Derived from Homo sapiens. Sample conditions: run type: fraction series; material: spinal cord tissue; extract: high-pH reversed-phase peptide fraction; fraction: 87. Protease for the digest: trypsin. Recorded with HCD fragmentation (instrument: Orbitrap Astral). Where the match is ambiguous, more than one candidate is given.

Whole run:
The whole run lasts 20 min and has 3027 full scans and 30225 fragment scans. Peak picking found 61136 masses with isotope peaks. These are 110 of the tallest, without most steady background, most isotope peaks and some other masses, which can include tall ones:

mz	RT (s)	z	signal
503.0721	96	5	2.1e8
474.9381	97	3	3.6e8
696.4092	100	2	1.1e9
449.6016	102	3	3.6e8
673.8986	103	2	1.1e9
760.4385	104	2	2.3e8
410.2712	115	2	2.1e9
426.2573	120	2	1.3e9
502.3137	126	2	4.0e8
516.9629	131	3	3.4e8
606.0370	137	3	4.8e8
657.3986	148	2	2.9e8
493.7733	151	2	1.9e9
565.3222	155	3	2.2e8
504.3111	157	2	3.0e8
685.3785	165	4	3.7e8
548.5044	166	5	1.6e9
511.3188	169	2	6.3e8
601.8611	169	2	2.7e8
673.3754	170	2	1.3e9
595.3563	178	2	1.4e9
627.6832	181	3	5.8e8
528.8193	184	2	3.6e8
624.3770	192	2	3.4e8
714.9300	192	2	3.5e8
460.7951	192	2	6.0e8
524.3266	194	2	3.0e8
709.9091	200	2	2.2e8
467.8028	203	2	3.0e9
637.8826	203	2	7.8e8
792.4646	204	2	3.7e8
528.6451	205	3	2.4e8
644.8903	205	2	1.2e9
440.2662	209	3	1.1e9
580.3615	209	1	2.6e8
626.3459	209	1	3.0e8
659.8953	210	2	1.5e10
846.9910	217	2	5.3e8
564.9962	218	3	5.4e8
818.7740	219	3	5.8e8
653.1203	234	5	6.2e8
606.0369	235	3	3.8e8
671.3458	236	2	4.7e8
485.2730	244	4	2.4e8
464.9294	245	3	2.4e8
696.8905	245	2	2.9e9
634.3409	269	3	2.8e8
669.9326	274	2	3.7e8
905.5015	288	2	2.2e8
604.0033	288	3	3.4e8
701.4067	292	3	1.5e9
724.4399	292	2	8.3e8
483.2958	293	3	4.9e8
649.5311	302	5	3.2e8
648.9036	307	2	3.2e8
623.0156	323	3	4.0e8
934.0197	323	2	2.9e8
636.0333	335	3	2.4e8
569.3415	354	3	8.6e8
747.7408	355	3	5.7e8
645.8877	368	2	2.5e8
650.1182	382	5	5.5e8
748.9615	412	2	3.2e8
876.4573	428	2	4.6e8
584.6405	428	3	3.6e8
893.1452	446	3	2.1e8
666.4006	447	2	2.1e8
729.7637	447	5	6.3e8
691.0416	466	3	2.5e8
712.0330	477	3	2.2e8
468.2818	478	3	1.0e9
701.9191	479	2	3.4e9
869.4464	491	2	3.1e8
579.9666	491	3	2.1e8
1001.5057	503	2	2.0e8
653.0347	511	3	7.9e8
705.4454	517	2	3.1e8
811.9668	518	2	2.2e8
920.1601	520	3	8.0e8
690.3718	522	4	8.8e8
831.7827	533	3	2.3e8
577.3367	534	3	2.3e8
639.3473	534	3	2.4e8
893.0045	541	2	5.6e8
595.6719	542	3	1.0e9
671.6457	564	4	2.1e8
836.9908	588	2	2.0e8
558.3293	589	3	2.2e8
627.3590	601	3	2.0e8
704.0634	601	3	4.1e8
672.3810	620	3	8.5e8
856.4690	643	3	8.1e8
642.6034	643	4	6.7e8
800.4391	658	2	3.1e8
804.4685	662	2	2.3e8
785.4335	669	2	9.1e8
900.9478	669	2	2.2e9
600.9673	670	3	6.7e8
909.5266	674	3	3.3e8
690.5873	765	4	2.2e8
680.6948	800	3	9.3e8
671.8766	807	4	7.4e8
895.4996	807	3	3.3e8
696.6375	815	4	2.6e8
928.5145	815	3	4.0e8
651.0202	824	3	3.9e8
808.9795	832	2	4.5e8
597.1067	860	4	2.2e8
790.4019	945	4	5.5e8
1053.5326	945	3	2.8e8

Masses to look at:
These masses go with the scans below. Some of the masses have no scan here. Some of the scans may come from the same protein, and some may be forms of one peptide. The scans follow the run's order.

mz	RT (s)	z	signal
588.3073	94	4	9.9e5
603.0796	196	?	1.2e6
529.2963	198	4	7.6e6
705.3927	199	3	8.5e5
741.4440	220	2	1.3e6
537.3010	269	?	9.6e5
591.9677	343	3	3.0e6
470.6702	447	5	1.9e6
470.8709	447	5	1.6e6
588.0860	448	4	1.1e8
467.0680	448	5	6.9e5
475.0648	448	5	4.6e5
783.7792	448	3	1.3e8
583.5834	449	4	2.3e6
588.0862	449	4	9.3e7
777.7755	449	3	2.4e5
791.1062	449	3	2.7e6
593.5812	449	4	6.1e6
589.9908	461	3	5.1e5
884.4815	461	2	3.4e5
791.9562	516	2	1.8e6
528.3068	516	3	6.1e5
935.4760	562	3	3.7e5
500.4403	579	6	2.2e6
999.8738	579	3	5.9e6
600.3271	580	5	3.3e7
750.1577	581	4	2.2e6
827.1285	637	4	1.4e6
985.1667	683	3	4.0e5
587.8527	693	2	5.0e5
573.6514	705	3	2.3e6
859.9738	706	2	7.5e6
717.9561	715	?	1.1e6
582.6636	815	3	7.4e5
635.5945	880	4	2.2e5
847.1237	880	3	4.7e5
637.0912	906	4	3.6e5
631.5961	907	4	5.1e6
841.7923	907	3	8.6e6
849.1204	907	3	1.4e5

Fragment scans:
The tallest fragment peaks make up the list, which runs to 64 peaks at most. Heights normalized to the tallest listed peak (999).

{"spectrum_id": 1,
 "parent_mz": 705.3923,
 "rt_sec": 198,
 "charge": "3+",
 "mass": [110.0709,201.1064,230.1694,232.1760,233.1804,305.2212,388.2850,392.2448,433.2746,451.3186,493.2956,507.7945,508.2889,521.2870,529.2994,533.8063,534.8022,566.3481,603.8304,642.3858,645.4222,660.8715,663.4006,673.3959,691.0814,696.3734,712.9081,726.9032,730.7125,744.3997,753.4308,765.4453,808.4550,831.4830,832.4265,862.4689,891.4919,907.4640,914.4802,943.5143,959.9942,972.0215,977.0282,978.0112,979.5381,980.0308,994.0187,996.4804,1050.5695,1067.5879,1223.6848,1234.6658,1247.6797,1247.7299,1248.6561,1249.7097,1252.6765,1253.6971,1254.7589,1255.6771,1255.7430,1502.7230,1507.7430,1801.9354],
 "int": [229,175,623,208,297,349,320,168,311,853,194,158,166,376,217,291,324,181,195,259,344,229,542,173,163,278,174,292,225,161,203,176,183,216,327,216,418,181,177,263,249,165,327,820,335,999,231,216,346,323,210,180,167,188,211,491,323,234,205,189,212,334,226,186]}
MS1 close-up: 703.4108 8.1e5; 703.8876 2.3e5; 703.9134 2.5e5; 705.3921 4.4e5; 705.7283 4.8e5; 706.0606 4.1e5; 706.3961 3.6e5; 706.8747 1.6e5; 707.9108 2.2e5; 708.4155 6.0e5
Best match: [TMTpro]-SHLGRPDGVPMPDK[TMTpro]
Chance of being right: 99%
Assignments: 451.3186 is y1, 663.4006 is y3, 891.4919 is y5, 1050.5695 is b7-NH3, 832.4265 is b13(2+), 1067.5879 is b7, 642.3858 is b3, 660.8715 is b10(2+), 110.0709 is H immonium, 529.2994 is b2, 1223.6848 is b9, 603.8304 is b9-NH3(2+), 566.3481 is y2, 392.2448 is b1

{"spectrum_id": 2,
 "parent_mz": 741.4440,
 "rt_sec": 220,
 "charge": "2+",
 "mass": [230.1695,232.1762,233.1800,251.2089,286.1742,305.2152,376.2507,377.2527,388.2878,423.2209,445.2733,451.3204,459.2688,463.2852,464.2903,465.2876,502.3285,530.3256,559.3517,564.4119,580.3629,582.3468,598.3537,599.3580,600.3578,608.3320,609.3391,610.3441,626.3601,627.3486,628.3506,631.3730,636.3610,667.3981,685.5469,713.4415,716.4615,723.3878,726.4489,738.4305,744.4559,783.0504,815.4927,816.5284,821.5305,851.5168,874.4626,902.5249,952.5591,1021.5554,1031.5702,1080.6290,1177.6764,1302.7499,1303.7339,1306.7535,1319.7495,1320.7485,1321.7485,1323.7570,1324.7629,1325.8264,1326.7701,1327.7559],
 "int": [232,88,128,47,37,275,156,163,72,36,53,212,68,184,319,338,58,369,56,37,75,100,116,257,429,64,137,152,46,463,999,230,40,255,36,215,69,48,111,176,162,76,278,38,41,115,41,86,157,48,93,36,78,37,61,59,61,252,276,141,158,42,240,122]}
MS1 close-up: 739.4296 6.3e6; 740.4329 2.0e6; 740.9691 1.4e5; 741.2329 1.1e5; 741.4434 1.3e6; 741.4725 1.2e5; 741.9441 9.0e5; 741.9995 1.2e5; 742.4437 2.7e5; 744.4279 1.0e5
Best match: [TMTpro]-PQTLASEK[TMTpro]
Chance of being right: 99%
Assignments: 530.3256 is b2, 815.4927 is b5, 305.2152 is cleaved tag, 667.3981 is y3, 631.3730 is b3, 451.3204 is y1, 738.4305 is y4, 744.4559 is b4, 952.5591 is y6, 851.5168 is y5, 726.4489 is b4-H2O, 1031.5702 is b7, 902.5249 is b6, 580.3629 is y2, 716.4615 is a4, 502.3285 is a2, 286.1742 is int TLA, 1080.6290 is y7

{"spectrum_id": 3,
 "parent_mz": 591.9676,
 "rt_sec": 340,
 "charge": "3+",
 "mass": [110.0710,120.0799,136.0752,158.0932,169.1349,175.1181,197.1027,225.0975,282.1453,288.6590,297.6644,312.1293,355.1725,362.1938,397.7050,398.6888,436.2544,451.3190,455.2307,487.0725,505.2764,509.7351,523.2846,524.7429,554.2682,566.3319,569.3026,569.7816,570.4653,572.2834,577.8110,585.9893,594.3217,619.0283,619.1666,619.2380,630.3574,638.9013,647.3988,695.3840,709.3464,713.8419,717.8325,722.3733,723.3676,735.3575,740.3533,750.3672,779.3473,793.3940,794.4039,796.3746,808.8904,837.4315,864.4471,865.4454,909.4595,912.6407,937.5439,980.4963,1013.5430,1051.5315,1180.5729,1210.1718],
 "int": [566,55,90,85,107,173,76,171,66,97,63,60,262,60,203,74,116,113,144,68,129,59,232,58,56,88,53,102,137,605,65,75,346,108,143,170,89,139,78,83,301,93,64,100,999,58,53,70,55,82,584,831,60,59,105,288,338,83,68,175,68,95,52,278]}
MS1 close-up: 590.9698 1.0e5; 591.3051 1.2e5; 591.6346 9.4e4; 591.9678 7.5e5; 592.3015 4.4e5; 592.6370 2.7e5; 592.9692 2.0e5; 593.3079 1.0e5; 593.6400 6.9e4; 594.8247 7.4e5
Best match: [TMTpro]-MSAEAALSHSYFR
Chance of being right: 99%
Assignments: 723.3676 is b4, 796.3746 is y6, 572.2834 is y4, 794.4039 is b5, 110.0710 is H immonium, 594.3217 is b3, 909.4595 is y7, 709.3464 is y5, 865.4454 is b6, 355.1725 is y5(2+), 523.2846 is b2, 980.4963 is y8, 175.1181 is y1, 225.0975 is int SH, 455.2307 is y7(2+), 505.2764 is b2-H2O, 436.2544 is b1, 1051.5315 is y9, 136.0752 is Y immonium, 566.3319 is a3, 158.0932 is y1-NH3, 197.1027 is int SH-CO, 398.6888 is y6(2+), 312.1293 is int SHS, 554.2682 is y4-H2O, 779.3473 is y6-NH3, 120.0799 is F immonium, 1180.5729 is y10

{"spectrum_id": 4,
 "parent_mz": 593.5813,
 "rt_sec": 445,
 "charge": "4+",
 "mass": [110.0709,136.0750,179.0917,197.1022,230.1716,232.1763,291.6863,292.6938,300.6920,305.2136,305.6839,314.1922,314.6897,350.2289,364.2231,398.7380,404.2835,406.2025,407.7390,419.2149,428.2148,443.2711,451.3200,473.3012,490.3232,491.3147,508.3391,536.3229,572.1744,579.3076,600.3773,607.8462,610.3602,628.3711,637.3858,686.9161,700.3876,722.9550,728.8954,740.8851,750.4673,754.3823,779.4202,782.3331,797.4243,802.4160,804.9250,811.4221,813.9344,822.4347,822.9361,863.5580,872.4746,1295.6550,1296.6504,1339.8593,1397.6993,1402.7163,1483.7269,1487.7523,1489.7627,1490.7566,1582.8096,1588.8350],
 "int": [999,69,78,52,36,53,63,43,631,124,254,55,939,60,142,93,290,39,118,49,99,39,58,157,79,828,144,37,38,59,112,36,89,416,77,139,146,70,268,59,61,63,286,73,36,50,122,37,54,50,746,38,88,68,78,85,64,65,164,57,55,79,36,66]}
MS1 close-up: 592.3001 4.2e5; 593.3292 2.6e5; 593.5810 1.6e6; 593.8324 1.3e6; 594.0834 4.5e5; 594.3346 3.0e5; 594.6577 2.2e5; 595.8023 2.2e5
Best match: [TMTpro]-VSHVSTGGGASLELLEGK[TMTpro] plus a sodium ion in place of a proton (+21.982 Da), site not determined
Chance of being right: 90%
Assignments: 110.0709 is H immonium, 314.6897 is b3(2+), 491.3147 is b2, 822.9361 is y14(2+), 628.3711 is b3, 404.2835 is b1, 779.4202 is y13(2+), 728.8954 is y12(2+), 305.6839 is b3-H2O(2+), 473.3012 is b2-H2O, 700.3876 is y11(2+), 508.3391 is y2, 364.2231 is b4(2+), 305.2136 is cleaved tag, 407.7390 is b5(2+), 600.3773 is a3, 398.7380 is b5-H2O(2+), 610.3602 is b3-H2O, 872.4746 is y15(2+), 1490.7566 is b13-H2O, 637.3858 is y3, 750.4673 is y4, 579.3076 is b10(2+), 451.3200 is y1, 813.9344 is y14-H2O(2+), 802.4160 is b14-H2O(2+), 863.5580 is y5, 811.4221 is b14(2+), 607.8462 is y8(2+)

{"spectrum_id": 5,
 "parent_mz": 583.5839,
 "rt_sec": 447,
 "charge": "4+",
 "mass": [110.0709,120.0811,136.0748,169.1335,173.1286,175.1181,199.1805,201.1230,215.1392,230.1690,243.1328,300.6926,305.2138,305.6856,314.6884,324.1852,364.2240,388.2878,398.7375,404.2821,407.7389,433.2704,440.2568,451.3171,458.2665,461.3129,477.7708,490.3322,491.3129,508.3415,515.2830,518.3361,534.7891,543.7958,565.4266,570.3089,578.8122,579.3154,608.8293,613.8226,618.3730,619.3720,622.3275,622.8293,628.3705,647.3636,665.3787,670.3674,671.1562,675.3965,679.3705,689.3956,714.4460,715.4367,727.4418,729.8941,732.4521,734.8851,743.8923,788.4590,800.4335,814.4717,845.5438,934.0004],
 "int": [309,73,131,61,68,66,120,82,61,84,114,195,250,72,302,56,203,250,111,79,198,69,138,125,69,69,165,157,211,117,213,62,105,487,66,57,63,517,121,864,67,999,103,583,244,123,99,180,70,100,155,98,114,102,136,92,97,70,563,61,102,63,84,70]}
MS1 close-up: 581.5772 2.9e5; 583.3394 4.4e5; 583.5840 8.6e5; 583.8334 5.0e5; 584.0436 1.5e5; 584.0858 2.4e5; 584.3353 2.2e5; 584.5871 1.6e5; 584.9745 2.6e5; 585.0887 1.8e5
Relative to scan 4, the neutral mass is about 39.99 Da lighter. The peaks in common include that scan's b2, b3, b3(2+), b4(2+), b5(2+), b10(2+), y1 and y2.
Best match: [TMTpro]-VSHVSTGGGASLELLE[Dehydrated]GK[TMTpro]
Chance of being right: 85%
Close rivals: something else (confidence 15%)
Assignments: 619.3720 is y3, 613.8226 is b11-H2O(2+), 622.8293 is b11(2+), 743.8923 is b13(2+), 579.3154 is b10(2+), 543.7958 is b9(2+), 110.0709 is H immonium, 314.6884 is b3(2+), 305.2138 is cleaved tag, 628.3705 is b3, 515.2830 is b8(2+), 491.3129 is b2, 364.2240 is b4(2+), 407.7389 is b5(2+), 670.3674 is b12-H2O(2+), 477.7708 is b7-H2O(2+), 490.3322 is y2-H2O, 679.3705 is b12(2+), 727.4418 is b4, 451.3171 is y1, 508.3415 is y2, 714.4460 is y4-H2O, 243.1328 is int LE, 398.7375 is b5-H2O(2+), 534.7891 is b9-H2O(2+), 800.4335 is b14(2+), 732.4521 is y4, 845.5438 is y5, 201.1230 is int SL, 404.2821 is b1, 305.6856 is b3-H2O(2+), 734.8851 is b13-H2O(2+), 458.2665 is b6(2+), 173.1286 is int SL-CO, 814.4717 is b5, 215.1392 is int LE-CO, 570.3089 is b10-H2O(2+)

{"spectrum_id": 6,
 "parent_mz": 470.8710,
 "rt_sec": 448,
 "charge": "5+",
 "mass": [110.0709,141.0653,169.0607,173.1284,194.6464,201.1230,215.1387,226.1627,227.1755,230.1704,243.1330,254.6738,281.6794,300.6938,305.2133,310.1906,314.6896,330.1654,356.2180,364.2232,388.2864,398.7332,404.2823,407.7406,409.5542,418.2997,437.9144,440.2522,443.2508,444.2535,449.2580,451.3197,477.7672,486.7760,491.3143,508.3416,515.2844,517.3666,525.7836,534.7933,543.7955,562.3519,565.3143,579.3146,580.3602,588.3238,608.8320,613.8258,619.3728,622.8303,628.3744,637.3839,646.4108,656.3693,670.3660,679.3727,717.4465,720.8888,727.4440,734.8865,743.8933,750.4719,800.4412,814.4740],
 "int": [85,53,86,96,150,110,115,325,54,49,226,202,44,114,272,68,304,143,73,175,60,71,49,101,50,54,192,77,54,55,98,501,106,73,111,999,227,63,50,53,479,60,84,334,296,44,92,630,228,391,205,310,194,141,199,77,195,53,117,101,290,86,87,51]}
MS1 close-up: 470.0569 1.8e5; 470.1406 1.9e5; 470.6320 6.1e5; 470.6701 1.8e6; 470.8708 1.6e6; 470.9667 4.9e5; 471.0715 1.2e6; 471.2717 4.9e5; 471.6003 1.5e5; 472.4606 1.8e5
Best match: [TMTpro]-VSHVSTGGGASLELLEGK[TMTpro] via the M+1 peak
Chance of being right: 99%
Assignments: 508.3416 is y2, 613.8258 is b11-H2O(2+), 451.3197 is y1, 543.7955 is b9(2+), 622.8303 is b11(2+), 579.3146 is b10(2+), 226.1627 is y1(2+), 637.3839 is y3, 314.6896 is b3(2+), 743.8933 is b13(2+), 305.2133 is cleaved tag, 619.3728 is y3-H2O, 515.2844 is b8(2+), 243.1330 is int LE, 628.3744 is b3, 254.6738 is y2(2+), 670.3660 is b12-H2O(2+), 364.2232 is b4(2+), 330.1654 is int SLE, 727.4440 is b4, 215.1387 is int LE-CO, 491.3143 is b2, 201.1230 is int SL, 477.7672 is b7-H2O(2+), 407.7406 is b5(2+), 734.8865 is b13-H2O(2+), 449.2580 is b6-H2O(2+), 173.1284 is int SL-CO, 800.4412 is b14(2+), 750.4719 is y4, 110.0709 is H immonium, 679.3727 is b12(2+), 356.2180 is int LEL, 486.7760 is b7(2+), 398.7332 is b5-H2O(2+), 310.1906 is y3-H2O(2+), 443.2508 is int SLEL, 227.1755 is int LL, 534.7933 is b9-H2O(2+), 814.4740 is b5, 404.2823 is b1

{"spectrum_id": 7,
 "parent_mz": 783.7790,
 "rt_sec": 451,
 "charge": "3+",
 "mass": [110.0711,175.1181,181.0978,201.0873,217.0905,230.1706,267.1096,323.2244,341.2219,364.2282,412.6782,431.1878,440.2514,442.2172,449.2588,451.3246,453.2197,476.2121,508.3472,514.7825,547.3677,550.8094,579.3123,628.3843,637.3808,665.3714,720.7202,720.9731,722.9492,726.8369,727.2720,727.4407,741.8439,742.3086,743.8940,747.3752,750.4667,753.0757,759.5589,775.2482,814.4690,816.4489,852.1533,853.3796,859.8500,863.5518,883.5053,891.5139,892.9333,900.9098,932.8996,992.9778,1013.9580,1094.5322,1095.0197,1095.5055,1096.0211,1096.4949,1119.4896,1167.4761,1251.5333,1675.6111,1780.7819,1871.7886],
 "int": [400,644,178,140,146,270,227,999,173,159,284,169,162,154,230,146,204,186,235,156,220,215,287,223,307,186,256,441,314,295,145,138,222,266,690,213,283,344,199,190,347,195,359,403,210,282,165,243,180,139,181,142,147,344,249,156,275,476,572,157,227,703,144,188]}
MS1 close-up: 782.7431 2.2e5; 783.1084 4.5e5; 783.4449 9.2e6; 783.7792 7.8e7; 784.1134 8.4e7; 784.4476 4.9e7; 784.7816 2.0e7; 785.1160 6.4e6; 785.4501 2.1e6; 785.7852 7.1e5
Against scan 5, the neutral mass is about 18.01 Da heavier. Recurring here: that scan's b3, b4, b4(2+), b5, b10(2+), b13(2+), y1 and y2. Shifted by that mass: that scan's y3 to 637.3808, y4 to 750.4667, y5 to 863.5518.
Best match: [TMTpro]-VSHVSTGGGASLELLEGK[TMTpro]
Chance of being right: 99%
Assignments: 743.8940 is b13(2+), 110.0711 is H immonium, 814.4690 is b5, 637.3808 is y3, 579.3123 is b10(2+), 750.4667 is y4, 863.5518 is y5, 508.3472 is y2, 449.2588 is b6-H2O(2+), 628.3843 is b3, 364.2282 is b4(2+), 451.3246 is y1, 727.4407 is b4

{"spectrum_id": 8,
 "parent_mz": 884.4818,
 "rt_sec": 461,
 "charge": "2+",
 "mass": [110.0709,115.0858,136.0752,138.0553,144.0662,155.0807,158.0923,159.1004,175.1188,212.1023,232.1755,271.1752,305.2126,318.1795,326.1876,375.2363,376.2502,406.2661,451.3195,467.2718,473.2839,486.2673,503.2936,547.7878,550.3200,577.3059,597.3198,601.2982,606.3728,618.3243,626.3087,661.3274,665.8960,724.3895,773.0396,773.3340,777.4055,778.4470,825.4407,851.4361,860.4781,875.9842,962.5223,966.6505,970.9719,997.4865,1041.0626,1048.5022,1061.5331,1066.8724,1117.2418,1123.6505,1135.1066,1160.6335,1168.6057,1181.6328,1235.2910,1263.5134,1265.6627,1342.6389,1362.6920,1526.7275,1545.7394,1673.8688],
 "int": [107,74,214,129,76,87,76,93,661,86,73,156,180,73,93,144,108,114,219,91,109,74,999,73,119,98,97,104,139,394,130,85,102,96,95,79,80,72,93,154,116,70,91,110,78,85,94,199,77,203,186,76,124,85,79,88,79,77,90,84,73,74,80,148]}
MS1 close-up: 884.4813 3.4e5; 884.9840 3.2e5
Best match: [TMTpro]-TSLTAC[Carbamidomethyl]LVDQSLR
Chance of being right: 99%
Assignments: 503.2936 is y4, 175.1188 is y1, 618.3243 is y5, 305.2126 is cleaved tag, 271.1752 is y2-NH3, 375.2363 is y3, 606.3728 is b3, 406.2661 is b1, 601.2982 is y5-NH3, 1265.6627 is b9, 1061.5331 is y9, 158.0923 is y1-NH3, 486.2673 is y4-NH3, 1362.6920 is y12, 875.9842 is p-NH3(2+)

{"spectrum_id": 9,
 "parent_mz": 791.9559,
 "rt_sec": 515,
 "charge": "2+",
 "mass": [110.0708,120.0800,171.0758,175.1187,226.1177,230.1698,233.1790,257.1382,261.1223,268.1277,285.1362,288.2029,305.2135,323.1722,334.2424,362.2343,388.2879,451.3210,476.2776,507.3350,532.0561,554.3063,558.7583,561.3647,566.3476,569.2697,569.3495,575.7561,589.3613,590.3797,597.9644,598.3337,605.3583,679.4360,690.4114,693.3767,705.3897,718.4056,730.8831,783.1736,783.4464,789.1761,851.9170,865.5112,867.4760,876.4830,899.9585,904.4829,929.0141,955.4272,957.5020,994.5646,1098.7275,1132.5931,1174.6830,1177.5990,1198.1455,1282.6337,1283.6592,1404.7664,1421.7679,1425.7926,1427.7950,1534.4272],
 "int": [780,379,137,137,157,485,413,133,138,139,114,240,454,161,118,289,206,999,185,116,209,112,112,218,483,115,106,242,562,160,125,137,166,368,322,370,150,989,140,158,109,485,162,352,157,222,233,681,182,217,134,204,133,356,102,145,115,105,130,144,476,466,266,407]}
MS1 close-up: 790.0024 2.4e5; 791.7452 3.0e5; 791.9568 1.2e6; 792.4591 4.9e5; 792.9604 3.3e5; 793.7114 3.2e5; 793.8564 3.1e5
Best match: [TMTpro]-GNLEWLDK[TMTpro]
Chance of being right: 99%
Assignments: 451.3210 is y1, 718.4056 is b4, 904.4829 is b5, 589.3613 is b3, 566.3476 is y2, 305.2135 is cleaved tag, 679.4360 is y3, 1132.5931 is b7, 865.5112 is y4, 690.4114 is a4, 362.2343 is b1, 561.3647 is a3, 994.5646 is y5, 476.2776 is b2, 334.2424 is a1, 783.4464 is p-NH3(2+)

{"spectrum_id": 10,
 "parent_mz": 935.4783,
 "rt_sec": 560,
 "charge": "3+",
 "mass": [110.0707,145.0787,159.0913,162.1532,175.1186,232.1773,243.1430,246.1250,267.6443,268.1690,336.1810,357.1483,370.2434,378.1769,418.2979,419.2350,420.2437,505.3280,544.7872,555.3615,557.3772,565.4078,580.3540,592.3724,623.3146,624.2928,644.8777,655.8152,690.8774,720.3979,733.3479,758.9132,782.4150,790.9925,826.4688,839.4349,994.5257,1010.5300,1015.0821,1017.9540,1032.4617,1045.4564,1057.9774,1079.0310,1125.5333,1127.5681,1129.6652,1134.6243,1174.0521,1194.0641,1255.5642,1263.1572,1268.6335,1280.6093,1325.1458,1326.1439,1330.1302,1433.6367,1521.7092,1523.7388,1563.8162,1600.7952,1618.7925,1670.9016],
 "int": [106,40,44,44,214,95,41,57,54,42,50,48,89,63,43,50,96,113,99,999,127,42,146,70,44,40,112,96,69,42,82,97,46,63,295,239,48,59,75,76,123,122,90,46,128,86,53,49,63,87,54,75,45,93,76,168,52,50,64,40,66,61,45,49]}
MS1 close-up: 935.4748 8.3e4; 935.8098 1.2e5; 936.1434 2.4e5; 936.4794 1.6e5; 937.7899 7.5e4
Best match: [TMTpro]-LSSFSWDNC[Carbamidomethyl]DEGK[TMTpro]DPAVIR
Chance of being right: 99%
Assignments: 555.3615 is y5, 826.4688 is b5, 839.4349 is y12(2+), 175.1186 is y1, 580.3540 is y8(2+), 1125.5333 is b14(2+), 505.3280 is b2, 644.8777 is y9(2+), 370.2434 is y3-NH3, 1194.0641 is y18(2+), 1127.5681 is b7, 592.3724 is b3, 1563.8162 is y11, 1174.0521 is b15(2+), 994.5257 is b6-H2O, 782.4150 is y11(2+), 159.0913 is W immonium, 418.2979 is b1

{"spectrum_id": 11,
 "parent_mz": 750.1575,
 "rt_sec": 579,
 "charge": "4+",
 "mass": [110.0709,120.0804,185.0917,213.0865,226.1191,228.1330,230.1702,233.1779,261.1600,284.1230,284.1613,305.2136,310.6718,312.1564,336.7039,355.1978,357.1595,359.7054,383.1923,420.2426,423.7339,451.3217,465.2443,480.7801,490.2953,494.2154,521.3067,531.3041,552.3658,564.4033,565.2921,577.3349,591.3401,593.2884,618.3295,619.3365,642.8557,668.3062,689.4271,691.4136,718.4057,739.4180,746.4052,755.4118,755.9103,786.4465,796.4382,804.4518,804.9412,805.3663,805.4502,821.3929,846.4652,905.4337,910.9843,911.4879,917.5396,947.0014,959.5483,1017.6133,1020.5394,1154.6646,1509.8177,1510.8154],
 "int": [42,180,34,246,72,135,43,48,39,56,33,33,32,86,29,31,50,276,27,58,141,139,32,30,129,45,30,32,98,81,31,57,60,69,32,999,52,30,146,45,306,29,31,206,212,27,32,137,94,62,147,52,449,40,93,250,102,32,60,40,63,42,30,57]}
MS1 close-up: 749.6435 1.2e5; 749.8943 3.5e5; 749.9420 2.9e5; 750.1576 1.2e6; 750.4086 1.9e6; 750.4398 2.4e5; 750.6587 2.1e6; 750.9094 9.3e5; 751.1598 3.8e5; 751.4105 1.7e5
Best match: [TMTpro]-GGAEVQIFAPDVPQMHVIDHTK[TMTpro]
Chance of being right: 99%
Assignments: 619.3365 is b4, 846.4652 is b6, 718.4057 is b5, 213.0865 is int PD, 755.9103 is y10(2+) 13C, 755.4118 is y10(2+), 120.0804 is F immonium, 805.4502 is y11(2+) 13C, 689.4271 is y3, 451.3217 is y1, 804.4518 is y4, 228.1330 is int VQ, 490.2953 is b3, 917.5396 is y5, 552.3658 is y2, 804.9412 is y11(2+), 910.9843 is y13(2+), 312.1564 is int PDV, 226.1191 is int PQ, 593.2884 is int PQMHV, 959.5483 is b7, 591.3401 is a4, 577.3349 is y7(2+), 284.1230 is int APD, 642.8557 is y8(2+), 357.1595 is int PQM, 494.2154 is int PQMH, 110.0709 is H immonium, 261.1600 is int IF, 185.0917 is int PD-CO, 305.2136 is cleaved tag, 465.2443 is int HVID, 796.4382 is y11-NH3(2+), 746.4052 is y10-H2O(2+), 668.3062 is int PDVPQM, 1509.8177 is y10, 336.7039 is y3-NH3(2+), 383.1923 is int APDV, 786.4465 is y4-H2O

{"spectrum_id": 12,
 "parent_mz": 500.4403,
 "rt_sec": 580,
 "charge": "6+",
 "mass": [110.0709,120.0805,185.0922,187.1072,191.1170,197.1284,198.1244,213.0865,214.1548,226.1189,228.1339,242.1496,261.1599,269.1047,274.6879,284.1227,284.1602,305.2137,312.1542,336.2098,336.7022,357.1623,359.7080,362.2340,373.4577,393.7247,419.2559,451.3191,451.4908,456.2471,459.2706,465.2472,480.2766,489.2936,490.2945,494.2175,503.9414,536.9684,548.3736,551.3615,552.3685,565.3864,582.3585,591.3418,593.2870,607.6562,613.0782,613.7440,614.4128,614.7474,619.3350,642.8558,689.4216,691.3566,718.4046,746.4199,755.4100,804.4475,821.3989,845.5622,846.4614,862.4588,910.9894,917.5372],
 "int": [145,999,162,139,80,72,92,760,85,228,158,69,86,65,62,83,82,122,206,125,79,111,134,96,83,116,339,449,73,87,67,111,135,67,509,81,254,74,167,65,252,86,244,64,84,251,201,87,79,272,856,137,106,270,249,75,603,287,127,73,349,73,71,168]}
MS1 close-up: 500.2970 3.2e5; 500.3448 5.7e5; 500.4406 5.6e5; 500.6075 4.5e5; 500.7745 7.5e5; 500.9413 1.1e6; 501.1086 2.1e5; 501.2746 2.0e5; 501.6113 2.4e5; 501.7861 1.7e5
The same neutral mass as scan 11, at another charge and at about the same time. Shared peaks include that scan's y1, y2, y3, y4, y5, y8(2+), y10(2+) and y13(2+).
Best match: [TMTpro]-GGAEVQIFAPDVPQMHVIDHTK[TMTpro]
Chance of being right: 99%
Assignments: 120.0805 is F immonium, 619.3350 is b4, 213.0865 is int PD, 755.4100 is y10(2+), 490.2945 is b3, 451.3191 is y1, 846.4614 is b6, 419.2559 is b2, 804.4475 is y4, 503.9414 is y10(3+), 552.3685 is y2, 607.6562 is y13(3+), 718.4046 is b5, 226.1189 is int PQ, 312.1542 is int PDV, 917.5372 is y5, 185.0922 is int PD-CO, 228.1339 is int VQ, 110.0709 is H immonium, 642.8558 is y8(2+), 336.2098 is y3-H2O(2+), 305.2137 is cleaved tag, 393.7247 is y4-H2O(2+), 465.2472 is int HVID, 689.4216 is y3, 362.2340 is b1, 198.1244 is int PQ-CO, 261.1599 is int IF, 214.1548 is int QI-CO, 593.2870 is int PQMHV, 284.1227 is int APD, 494.2175 is int PQMH, 336.7022 is y3-NH3(2+), 536.9684 is y11(3+), 862.4588 is y12(2+), 197.1284 is int VP, 910.9894 is y13(2+), 242.1496 is int QI, 459.2706 is y5(2+), 269.1047 is int MH, 591.3418 is a4

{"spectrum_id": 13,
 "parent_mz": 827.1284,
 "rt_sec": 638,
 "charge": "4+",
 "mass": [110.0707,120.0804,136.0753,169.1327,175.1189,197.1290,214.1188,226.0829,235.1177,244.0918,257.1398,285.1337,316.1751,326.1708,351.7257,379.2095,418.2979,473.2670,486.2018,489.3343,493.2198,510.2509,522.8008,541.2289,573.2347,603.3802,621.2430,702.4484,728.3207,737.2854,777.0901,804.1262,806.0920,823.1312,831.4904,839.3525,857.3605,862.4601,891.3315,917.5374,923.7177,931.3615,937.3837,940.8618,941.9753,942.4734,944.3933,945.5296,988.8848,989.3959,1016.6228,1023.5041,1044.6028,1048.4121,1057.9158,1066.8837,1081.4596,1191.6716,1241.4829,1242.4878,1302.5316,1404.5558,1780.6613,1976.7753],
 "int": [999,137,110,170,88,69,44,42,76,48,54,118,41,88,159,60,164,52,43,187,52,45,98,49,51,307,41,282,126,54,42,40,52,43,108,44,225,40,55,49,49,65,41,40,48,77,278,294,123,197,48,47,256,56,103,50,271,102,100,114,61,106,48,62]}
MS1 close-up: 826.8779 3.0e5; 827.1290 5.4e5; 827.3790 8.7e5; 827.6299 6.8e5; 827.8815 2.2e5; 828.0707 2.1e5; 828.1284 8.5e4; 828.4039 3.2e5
Best match: [TMTpro]-LANVENVFHPVEC[Carbamidomethyl]SYC[Carbamidomethyl]HSESMMGFR via the M+1 peak
Chance of being right: 99%
Assignments: 110.0707 is H immonium, 603.3802 is b3, 945.5296 is b6, 702.4484 is b4, 944.3933 is y8, 1081.4596 is y9, 1044.6028 is b7, 857.3605 is y7, 489.3343 is b2, 169.1327 is int PV-CO, 418.2979 is b1, 120.0804 is F immonium, 728.3207 is y6, 988.8848 is y16(2+), 285.1337 is int FH, 1242.4878 is y10 13C, 136.0753 is Y immonium, 831.4904 is b5, 1404.5558 is y11, 1191.6716 is b8, 1241.4829 is y10, 326.1708 is int PVE, 175.1189 is y1, 942.4734 is b14-NH3(2+), 235.1177 is int HP, 197.1290 is int PV, 931.3615 is y15-H2O(2+), 1976.7753 is y16, 379.2095 is y3, 1048.4121 is y17-H2O(2+), 257.1398 is int FH-CO, 737.2854 is y12-H2O(2+), 493.2198 is y4-NH3, 573.2347 is int PVEC[Carbamidomethyl]S, 541.2289 is y9(2+), 917.5374 is a6, 1780.6613 is y14, 941.9753 is b14-H2O(2+), 244.0918 is int EN, 1023.5041 is b15-H2O(2+), 510.2509 is y4, 839.3525 is y7-H2O, 214.1188 is int NV, 486.2018 is int PVEC[Carbamidomethyl], 226.0829 is int EN-H2O, 621.2430 is y10(2+)

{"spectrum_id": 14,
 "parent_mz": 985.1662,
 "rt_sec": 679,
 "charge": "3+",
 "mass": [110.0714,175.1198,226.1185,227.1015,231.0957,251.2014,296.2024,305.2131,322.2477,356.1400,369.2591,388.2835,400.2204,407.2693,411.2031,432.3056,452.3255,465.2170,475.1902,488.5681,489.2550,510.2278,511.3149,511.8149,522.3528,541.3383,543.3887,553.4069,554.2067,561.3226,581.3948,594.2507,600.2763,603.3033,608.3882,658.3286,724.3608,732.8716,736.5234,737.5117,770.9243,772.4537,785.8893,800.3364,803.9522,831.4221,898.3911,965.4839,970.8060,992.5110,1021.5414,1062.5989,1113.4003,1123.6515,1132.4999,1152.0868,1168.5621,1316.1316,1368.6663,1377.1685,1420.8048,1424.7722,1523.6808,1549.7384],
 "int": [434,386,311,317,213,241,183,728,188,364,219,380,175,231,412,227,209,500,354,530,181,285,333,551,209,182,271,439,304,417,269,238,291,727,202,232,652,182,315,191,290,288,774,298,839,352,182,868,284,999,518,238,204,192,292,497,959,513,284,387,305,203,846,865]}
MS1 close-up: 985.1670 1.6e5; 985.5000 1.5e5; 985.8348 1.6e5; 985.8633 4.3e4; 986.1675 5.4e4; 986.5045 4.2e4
Best match: [TMTpro]-K[TMTpro]PGMFFNPEESELDLTYGN[Deamidated]R
Chance of being right: 80%
Close rivals: something else (confidence 20%)
Assignments: 992.5110 is b12-H2O(2+), 1168.5621 is y10, 1523.6808 is y13, 305.2131 is cleaved tag, 724.3608 is y6, 511.8149 is b4(2+), 175.1198 is y1, 510.2278 is y4, 594.2507 is y5-NH3, 369.2591 is b1(2+), 737.5117 is b1

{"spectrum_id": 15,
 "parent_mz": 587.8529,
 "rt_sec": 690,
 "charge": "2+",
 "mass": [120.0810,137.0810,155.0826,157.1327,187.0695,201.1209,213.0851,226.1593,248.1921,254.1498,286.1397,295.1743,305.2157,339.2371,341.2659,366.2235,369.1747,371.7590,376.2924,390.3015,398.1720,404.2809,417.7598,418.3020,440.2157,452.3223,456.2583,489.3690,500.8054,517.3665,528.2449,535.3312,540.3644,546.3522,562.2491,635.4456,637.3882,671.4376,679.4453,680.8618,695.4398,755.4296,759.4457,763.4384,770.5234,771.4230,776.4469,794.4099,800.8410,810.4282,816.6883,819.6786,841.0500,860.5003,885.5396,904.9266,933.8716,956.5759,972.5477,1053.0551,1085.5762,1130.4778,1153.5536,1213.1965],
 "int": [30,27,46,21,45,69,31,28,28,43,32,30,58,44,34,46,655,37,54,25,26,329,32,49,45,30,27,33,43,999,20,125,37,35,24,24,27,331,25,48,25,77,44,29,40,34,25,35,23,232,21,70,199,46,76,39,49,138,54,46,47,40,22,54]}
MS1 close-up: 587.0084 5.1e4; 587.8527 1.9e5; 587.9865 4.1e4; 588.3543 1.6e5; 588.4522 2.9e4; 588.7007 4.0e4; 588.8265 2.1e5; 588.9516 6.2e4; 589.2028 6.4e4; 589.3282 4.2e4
Best match: [TMTpro]-VLPGVDALS
Chance of being right: 98%
Assignments: 517.3665 is b2, 369.1747 is int PGVD, 671.4376 is b4, 404.2809 is b1, 956.5759 is b7, 885.5396 is b6, 201.1209 is y2-H2O, 305.2157 is cleaved tag, 376.2924 is a1, 155.0826 is int PG, 187.0695 is int DA, 440.2157 is int PGVDA, 254.1498 is int PGV, 770.5234 is b5, 771.4230 is y8, 489.3690 is a2, 286.1397 is int VDA

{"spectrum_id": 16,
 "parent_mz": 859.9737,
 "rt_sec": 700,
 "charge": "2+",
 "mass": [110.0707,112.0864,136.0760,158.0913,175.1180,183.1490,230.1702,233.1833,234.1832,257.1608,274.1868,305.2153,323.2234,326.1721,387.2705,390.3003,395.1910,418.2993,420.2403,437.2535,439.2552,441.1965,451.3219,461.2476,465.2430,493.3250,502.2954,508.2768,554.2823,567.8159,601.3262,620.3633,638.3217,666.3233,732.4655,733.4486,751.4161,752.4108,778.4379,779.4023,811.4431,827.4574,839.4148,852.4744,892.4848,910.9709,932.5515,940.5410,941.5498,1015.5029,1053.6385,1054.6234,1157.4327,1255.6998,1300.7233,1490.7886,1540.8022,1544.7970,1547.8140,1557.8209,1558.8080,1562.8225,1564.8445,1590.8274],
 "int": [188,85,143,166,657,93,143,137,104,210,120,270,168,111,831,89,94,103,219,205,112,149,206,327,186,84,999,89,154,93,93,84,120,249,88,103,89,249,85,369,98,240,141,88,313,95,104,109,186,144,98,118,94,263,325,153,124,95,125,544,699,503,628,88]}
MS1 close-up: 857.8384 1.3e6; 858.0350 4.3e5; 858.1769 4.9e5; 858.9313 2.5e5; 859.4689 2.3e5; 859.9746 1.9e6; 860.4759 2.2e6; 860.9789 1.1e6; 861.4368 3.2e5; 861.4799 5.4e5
Best match: [TMTpro]-C[Carbamidomethyl]NSLLPLDDIVR
Chance of being right: 99%
Assignments: 502.2954 is y4, 387.2705 is y3, 175.1180 is y1, 779.4023 is b4, 892.4848 is b5, 305.2153 is cleaved tag, 666.3233 is b3, 827.4574 is y7, 257.1608 is y2-NH3, 437.2535 is a1, 465.2430 is b1, 158.0913 is y1-NH3, 554.2823 is int PLDDI, 441.1965 is int PLDD, 638.3217 is a3, 274.1868 is y2, 439.2552 is int LPLD, 326.1721 is int PLD, 940.5410 is y8, 1053.6385 is y9, 112.0864 is R-NH3 immonium

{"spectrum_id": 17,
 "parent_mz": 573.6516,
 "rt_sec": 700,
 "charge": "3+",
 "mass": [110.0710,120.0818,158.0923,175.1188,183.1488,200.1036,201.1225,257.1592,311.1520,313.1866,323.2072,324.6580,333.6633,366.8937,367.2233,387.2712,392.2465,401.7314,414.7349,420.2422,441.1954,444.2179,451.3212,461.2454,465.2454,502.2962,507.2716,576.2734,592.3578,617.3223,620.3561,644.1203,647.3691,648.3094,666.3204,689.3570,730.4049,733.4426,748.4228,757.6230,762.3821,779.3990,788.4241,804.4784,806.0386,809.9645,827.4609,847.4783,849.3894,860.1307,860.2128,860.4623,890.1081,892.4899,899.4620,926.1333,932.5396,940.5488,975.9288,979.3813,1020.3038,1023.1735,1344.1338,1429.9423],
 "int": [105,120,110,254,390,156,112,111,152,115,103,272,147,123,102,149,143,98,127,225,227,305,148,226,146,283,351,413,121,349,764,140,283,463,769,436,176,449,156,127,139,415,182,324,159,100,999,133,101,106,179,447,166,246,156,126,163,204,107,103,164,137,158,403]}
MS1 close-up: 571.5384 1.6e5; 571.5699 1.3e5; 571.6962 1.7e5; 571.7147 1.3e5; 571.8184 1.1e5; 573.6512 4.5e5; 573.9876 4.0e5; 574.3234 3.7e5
The same neutral mass as scan 16, at another charge and at about the same time. Recurring here: scan 16's b3, b4, b5, y1, y3, y4, y7 and y8.
Best match: [TMTpro]-C[Carbamidomethyl]NSLLPLDDIVR
Chance of being right: 99%
Assignments: 827.4609 is y7, 666.3204 is b3, 648.3094 is b3-H2O, 779.3990 is b4, 617.3223 is y5, 502.2962 is y4, 175.1188 is y1, 892.4899 is b5, 441.1954 is int PLDD, 940.5488 is y8, 730.4049 is y6, 387.2712 is y3, 465.2454 is b1, 762.3821 is b4-NH3, 257.1592 is y2-NH3, 158.0923 is y1-NH3

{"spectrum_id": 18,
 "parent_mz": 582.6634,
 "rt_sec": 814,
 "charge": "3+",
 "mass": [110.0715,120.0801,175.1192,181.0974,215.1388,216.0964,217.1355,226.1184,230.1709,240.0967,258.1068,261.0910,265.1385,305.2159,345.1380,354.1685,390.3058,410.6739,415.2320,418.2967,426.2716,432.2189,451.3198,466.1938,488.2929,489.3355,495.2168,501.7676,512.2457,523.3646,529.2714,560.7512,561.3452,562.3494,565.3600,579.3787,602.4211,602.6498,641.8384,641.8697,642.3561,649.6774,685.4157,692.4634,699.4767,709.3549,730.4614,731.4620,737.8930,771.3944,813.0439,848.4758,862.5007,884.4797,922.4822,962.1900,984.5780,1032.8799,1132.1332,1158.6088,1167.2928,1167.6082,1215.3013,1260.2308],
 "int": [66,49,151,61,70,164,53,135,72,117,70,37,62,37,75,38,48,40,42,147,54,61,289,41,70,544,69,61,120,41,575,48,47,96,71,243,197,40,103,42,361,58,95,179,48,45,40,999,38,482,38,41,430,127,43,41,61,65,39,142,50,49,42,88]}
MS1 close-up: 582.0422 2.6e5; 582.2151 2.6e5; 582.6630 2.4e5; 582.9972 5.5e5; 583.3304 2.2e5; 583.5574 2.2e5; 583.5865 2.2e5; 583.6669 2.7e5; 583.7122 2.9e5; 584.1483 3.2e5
Best match: [TMTpro]-LALEMLELPQER
Chance of being right: 99%
Assignments: 731.4620 is b4, 529.2714 is y4, 489.3355 is b2, 771.3944 is y6, 862.5007 is b5, 642.3561 is y5, 602.4211 is b3, 175.1192 is y1, 418.2967 is b1, 226.1184 is int PQ, 884.4797 is y7, 512.2457 is y4-NH3, 240.0967 is int QE-H2O, 258.1068 is int QE, 265.1385 is y4(2+), 432.2189 is y3, 390.3058 is a1, 305.2159 is cleaved tag, 261.0910 is int EM

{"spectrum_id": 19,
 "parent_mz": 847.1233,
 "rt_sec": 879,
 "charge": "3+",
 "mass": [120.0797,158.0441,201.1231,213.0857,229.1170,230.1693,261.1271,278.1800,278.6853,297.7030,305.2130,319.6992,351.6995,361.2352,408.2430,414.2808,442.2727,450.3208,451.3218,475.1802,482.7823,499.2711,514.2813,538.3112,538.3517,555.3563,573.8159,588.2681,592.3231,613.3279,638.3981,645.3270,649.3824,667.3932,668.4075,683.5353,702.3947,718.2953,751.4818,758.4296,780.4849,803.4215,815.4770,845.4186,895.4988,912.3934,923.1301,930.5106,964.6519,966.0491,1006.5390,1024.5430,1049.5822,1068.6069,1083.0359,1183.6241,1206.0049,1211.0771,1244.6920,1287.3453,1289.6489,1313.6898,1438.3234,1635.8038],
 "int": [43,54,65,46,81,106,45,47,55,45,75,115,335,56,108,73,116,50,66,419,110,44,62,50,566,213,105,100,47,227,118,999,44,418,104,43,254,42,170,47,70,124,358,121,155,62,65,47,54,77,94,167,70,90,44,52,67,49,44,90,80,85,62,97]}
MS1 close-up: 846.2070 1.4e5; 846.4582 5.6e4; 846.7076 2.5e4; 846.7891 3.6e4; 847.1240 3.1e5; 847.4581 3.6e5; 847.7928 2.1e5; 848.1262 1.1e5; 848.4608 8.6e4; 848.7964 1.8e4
Best match: [TMTpro]-HLM[Oxidation]LPDFDLLEDIESK[TMTpro]
Chance of being right: 99%
Assignments: 645.3270 is b8(2+), 538.3517 is y2, 475.1802 is int PDFD, 667.3932 is y3, 815.4770 is b4, 351.6995 is b3(2+), 702.3947 is b3, 613.3279 is y13(3+), 555.3563 is b2, 751.4818 is b4-CH4SO, 1024.5430 is y6, 895.4988 is y5, 638.3981 is b3-CH4SO, 442.2727 is b1, 408.2430 is b4(2+), 588.2681 is int PDFDL, 1006.5390 is y6-H2O, 229.1170 is int DL, 1289.6489 is b8, 305.2130 is cleaved tag, 414.2808 is a1, 780.4849 is y4, 451.3218 is y1, 201.1231 is int DL-CO, 514.2813 is b6(2+), 278.1800 is b2(2+), 213.0857 is int PD, 261.1271 is int LM[Oxidation], 649.3824 is y3-H2O, 120.0797 is F immonium

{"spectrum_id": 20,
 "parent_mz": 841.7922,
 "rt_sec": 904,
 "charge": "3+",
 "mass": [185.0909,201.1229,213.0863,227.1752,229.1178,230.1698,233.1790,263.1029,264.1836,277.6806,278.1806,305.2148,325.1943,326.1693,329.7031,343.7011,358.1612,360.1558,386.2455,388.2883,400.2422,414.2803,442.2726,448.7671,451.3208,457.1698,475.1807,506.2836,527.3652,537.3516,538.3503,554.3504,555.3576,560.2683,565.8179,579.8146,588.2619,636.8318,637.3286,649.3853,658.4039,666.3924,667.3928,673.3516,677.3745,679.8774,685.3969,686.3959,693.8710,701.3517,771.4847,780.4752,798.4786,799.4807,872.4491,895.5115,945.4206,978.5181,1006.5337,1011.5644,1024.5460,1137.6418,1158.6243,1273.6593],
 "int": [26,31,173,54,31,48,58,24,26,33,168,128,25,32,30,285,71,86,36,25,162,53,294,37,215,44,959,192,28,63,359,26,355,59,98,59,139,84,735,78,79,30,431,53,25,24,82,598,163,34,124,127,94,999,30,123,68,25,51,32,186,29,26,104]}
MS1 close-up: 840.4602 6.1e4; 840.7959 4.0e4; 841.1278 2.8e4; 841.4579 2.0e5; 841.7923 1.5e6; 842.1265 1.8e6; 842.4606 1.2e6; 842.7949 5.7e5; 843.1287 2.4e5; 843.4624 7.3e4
Against scan 19, this peptide measures about 15.99 Da lighter. The peaks in common include scan 19's b2, b2(2+), y1, y2, y3, y4, y5 and y6. Moved by the same mass, divided by the ion's charge: that scan's b3 to 686.3959, b3(2+) to 343.7011, b4 to 799.4807, b4(2+) to 400.2422, b6(2+) to 506.2836.
Best match: [TMTpro]-HLMLPDFDLLEDIESK[TMTpro]
Chance of being right: 99%
Assignments: 799.4807 is b4, 475.1807 is int PDFD, 637.3286 is b8(2+), 686.3959 is b3, 667.3928 is y3, 538.3503 is y2, 555.3576 is b2, 442.2726 is b1, 343.7011 is b3(2+), 451.3208 is y1, 506.2836 is b6(2+), 1024.5460 is y6, 213.0863 is int PD, 278.1806 is b2(2+), 693.8710 is b9(2+), 400.2422 is b4(2+), 588.2619 is int PDFDL, 305.2148 is cleaved tag, 780.4752 is y4, 771.4847 is a4, 895.5115 is y5, 1273.6593 is b8, 360.1558 is int PDF, 658.4039 is a3, 649.3853 is y3-H2O, 358.1612 is int LED, 537.3516 is b2-H2O, 579.8146 is b7(2+), 227.1752 is int LL, 414.2803 is a1, 1006.5337 is y6-H2O, 448.7671 is b5(2+), 701.3517 is int PDFDLL, 1011.5644 is b6, 326.1693 is int LPD, 201.1229 is int DL-CO, 229.1178 is int DL, 872.4491 is b12(2+), 1137.6418 is y7, 527.3652 is a2, 1158.6243 is b7, 185.0909 is int PD-CO, 325.1943 is y3-H2O(2+), 263.1029 is int DF

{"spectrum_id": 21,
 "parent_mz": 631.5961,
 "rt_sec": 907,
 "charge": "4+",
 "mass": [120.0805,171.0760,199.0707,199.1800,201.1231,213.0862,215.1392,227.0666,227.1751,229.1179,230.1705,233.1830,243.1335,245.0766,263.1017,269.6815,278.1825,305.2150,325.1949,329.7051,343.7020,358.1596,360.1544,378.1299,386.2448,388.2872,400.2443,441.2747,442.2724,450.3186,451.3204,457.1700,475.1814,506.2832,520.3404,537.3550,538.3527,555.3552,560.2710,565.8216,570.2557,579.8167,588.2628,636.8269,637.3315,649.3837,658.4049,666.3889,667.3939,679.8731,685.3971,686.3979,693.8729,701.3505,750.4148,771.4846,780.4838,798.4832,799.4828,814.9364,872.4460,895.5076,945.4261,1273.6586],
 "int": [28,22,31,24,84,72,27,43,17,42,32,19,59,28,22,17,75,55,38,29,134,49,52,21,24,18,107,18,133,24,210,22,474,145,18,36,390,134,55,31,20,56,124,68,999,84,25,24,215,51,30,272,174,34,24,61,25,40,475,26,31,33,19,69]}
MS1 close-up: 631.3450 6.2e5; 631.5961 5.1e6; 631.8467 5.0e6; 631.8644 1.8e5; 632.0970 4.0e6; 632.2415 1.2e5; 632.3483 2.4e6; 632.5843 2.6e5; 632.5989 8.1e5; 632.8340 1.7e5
Same neutral mass as scan 20, at another charge and at about the same time. Recurring here: scan 20's b8(2+), b9(2+), b12(2+), y1, y2, y3, y4 and y5.
Best match: [TMTpro]-HLMLPDFDLLEDIESK[TMTpro]
Chance of being right: 99%
Assignments: 637.3315 is b8(2+), 799.4828 is b4, 475.1814 is int PDFD, 538.3527 is y2, 686.3979 is b3, 667.3939 is y3, 451.3204 is y1, 693.8729 is b9(2+), 506.2832 is b6(2+), 555.3552 is b2, 343.7020 is b3(2+), 442.2724 is b1, 588.2628 is int PDFDL, 400.2443 is b4(2+), 201.1231 is int DL-CO, 649.3837 is y3-H2O, 278.1825 is b2(2+), 213.0862 is int PD, 1273.6586 is b8, 771.4846 is a4, 243.1335 is int LE, 579.8167 is b7(2+), 305.2150 is cleaved tag, 360.1544 is int PDF, 358.1596 is int LED, 227.0666 is int ED-H2O, 229.1179 is int DL, 325.1949 is y3-H2O(2+), 701.3505 is int PDFDLL, 895.5076 is y5, 872.4460 is b12(2+), 245.0766 is int ED, 120.0805 is F immonium, 215.1392 is int LE-CO, 814.9364 is b11(2+), 658.4049 is a3, 780.4838 is y4, 199.1800 is int LL-CO, 750.4148 is b10(2+), 263.1017 is int DF, 378.1299 is int DFD, 520.3404 is y2-H2O, 269.6815 is y2(2+), 227.1751 is int LL

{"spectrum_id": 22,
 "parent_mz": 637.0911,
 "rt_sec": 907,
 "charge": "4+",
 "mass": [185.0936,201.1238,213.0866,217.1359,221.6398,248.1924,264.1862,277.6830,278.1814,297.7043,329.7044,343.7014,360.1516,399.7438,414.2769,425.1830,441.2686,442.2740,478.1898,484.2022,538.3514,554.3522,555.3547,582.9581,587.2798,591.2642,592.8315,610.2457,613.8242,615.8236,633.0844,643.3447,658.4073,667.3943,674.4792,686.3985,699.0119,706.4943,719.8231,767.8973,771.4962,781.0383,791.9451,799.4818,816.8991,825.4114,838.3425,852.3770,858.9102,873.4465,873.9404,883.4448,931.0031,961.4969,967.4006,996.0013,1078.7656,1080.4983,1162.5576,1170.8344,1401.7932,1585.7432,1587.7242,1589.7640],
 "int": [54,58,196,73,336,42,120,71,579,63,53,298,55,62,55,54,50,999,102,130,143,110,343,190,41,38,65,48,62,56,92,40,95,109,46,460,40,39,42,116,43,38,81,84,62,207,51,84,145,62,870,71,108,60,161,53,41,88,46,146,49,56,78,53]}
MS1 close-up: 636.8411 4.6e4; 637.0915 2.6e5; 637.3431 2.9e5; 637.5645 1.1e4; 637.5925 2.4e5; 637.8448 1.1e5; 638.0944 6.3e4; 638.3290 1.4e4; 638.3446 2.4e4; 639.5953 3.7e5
Relative to scan 21, this peptide measures about 21.98 Da heavier. Recurring here: that scan's b1, b2, b2(2+), b3, b3(2+), b4, y2 and y3. Moved by the same mass, divided by the ion's charge: scan 21's b12(2+) to 883.4448.
Best match: [TMTpro]-HLMLPDFDLLEDIESK[TMTpro] + a sodium ion in place of a proton (+21.982 Da) (site open)
Chance of being right: 90%
Assignments: 442.2740 is b1, 873.9404 is y12(2+), 278.1814 is b2(2+), 686.3985 is b3, 555.3547 is b2, 221.6398 is b1(2+), 343.7014 is b3(2+), 825.4114 is y11(2+), 213.0866 is int PD, 538.3514 is y2, 767.8973 is y10(2+), 667.3943 is y3, 658.4073 is a3, 799.4818 is b4, 883.4448 is b12(2+), 816.8991 is y11-NH3(2+), 414.2769 is a1, 185.0936 is int PD-CO, 996.0013 is y14(2+)

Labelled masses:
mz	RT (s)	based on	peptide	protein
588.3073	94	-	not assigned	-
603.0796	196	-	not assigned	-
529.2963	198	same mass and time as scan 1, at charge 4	[TMTpro]-SHLGRPDGVPMPDK[TMTpro]	PGK1 (or a close relative)
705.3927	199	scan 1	[TMTpro]-SHLGRPDGVPMPDK[TMTpro]	PGK1 (or a close relative)
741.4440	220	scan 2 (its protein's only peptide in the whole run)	[TMTpro]-PQTLASEK[TMTpro]	PRXL2A (rests on one peptide)
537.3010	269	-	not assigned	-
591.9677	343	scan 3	[TMTpro]-MSAEAALSHSYFR	CDK18
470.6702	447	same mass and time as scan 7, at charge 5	[TMTpro]-VSHVSTGGGASLELLEGK[TMTpro]	PGK1 (or a close relative)
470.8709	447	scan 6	[TMTpro]-VSHVSTGGGASLELLEGK[TMTpro] via the M+1 peak	PGK1 (or a close relative)
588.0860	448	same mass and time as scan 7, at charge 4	[TMTpro]-VSHVSTGGGASLELLEGK[TMTpro]	PGK1 (or a close relative)
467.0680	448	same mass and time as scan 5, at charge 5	[TMTpro]-VSHVSTGGGASLELLE[Dehydrated]GK[TMTpro]	PGK1 (or a close relative)
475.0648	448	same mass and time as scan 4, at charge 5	[TMTpro]-VSHVSTGGGASLELLEGK[TMTpro] and a sodium ion in place of a proton (+21.982 Da), position not fixed by the fragments	PGK1 (or a close relative)
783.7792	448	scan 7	[TMTpro]-VSHVSTGGGASLELLEGK[TMTpro]	PGK1 (or a close relative)
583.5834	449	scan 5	[TMTpro]-VSHVSTGGGASLELLE[Dehydrated]GK[TMTpro]	PGK1 (or a close relative)
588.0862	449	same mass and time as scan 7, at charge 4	[TMTpro]-VSHVSTGGGASLELLEGK[TMTpro]	PGK1 (or a close relative)
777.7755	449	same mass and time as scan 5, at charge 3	[TMTpro]-VSHVSTGGGASLELLE[Dehydrated]GK[TMTpro]	PGK1 (or a close relative)
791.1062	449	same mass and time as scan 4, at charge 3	[TMTpro]-VSHVSTGGGASLELLEGK[TMTpro], carrying a sodium ion in place of a proton (+21.982 Da) at an undetermined site	PGK1 (or a close relative)
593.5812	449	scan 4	[TMTpro]-VSHVSTGGGASLELLEGK[TMTpro], carrying a sodium ion in place of a proton (+21.982 Da) at an undetermined site	PGK1 (or a close relative)
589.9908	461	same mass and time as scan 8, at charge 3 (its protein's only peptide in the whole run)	[TMTpro]-TSLTAC[Carbamidomethyl]LVDQSLR	THY1 (rests on one peptide)
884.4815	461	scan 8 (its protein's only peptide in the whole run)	[TMTpro]-TSLTAC[Carbamidomethyl]LVDQSLR	THY1 (rests on one peptide)
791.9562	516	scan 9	[TMTpro]-GNLEWLDK[TMTpro]	VPS25
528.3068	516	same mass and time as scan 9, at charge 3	[TMTpro]-GNLEWLDK[TMTpro]	VPS25
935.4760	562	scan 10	[TMTpro]-LSSFSWDNC[Carbamidomethyl]DEGK[TMTpro]DPAVIR	GM2A
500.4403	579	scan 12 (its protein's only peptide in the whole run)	[TMTpro]-GGAEVQIFAPDVPQMHVIDHTK[TMTpro]	GATD3 (rests on one peptide)
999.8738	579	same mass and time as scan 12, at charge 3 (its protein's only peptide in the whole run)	[TMTpro]-GGAEVQIFAPDVPQMHVIDHTK[TMTpro]	GATD3 (rests on one peptide)
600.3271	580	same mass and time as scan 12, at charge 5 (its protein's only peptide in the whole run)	[TMTpro]-GGAEVQIFAPDVPQMHVIDHTK[TMTpro]	GATD3 (rests on one peptide)
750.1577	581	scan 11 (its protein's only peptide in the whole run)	[TMTpro]-GGAEVQIFAPDVPQMHVIDHTK[TMTpro]	GATD3 (rests on one peptide)
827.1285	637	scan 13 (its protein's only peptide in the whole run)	[TMTpro]-LANVENVFHPVEC[Carbamidomethyl]SYC[Carbamidomethyl]HSESMMGFR via the M+1 peak	DTNA (rests on one peptide)
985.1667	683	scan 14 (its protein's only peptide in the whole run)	[TMTpro]-K[TMTpro]PGMFFNPEESELDLTYGN[Deamidated]R (uncertain)	G6PD, if the peptide is right (rests on one peptide)
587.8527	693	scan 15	[TMTpro]-VLPGVDALS	PGK1
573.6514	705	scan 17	[TMTpro]-C[Carbamidomethyl]NSLLPLDDIVR	ITPR2 (or a close relative)
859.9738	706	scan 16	[TMTpro]-C[Carbamidomethyl]NSLLPLDDIVR	ITPR2 (or a close relative)
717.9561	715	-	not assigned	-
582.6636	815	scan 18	[TMTpro]-LALEMLELPQER	PPFIBP2
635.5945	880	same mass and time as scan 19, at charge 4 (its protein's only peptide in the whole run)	[TMTpro]-HLM[Oxidation]LPDFDLLEDIESK[TMTpro]	XRCC5 (rests on one peptide)
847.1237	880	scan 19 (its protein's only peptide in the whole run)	[TMTpro]-HLM[Oxidation]LPDFDLLEDIESK[TMTpro]	XRCC5 (rests on one peptide)
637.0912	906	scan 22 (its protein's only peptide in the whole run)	[TMTpro]-HLMLPDFDLLEDIESK[TMTpro] with a sodium ion in place of a proton (+21.982 Da) (unlocalised)	XRCC5 (rests on one peptide)
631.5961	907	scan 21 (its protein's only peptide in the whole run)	[TMTpro]-HLMLPDFDLLEDIESK[TMTpro]	XRCC5 (rests on one peptide)
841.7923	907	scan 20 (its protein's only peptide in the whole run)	[TMTpro]-HLMLPDFDLLEDIESK[TMTpro]	XRCC5 (rests on one peptide)
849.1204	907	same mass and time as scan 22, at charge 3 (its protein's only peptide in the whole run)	[TMTpro]-HLMLPDFDLLEDIESK[TMTpro] with a sodium ion in place of a proton (+21.982 Da) (unlocalised)	XRCC5 (rests on one peptide)

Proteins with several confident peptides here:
- Scans 1, 4, 5, 6, 7 and 15: 3 peptides of Phosphoglycerate kinase 1 (PGK1, P00558). These scans cover residues 62-75 and 389-415 of its 417 residues. 2 of the peptides could also come from a close relative.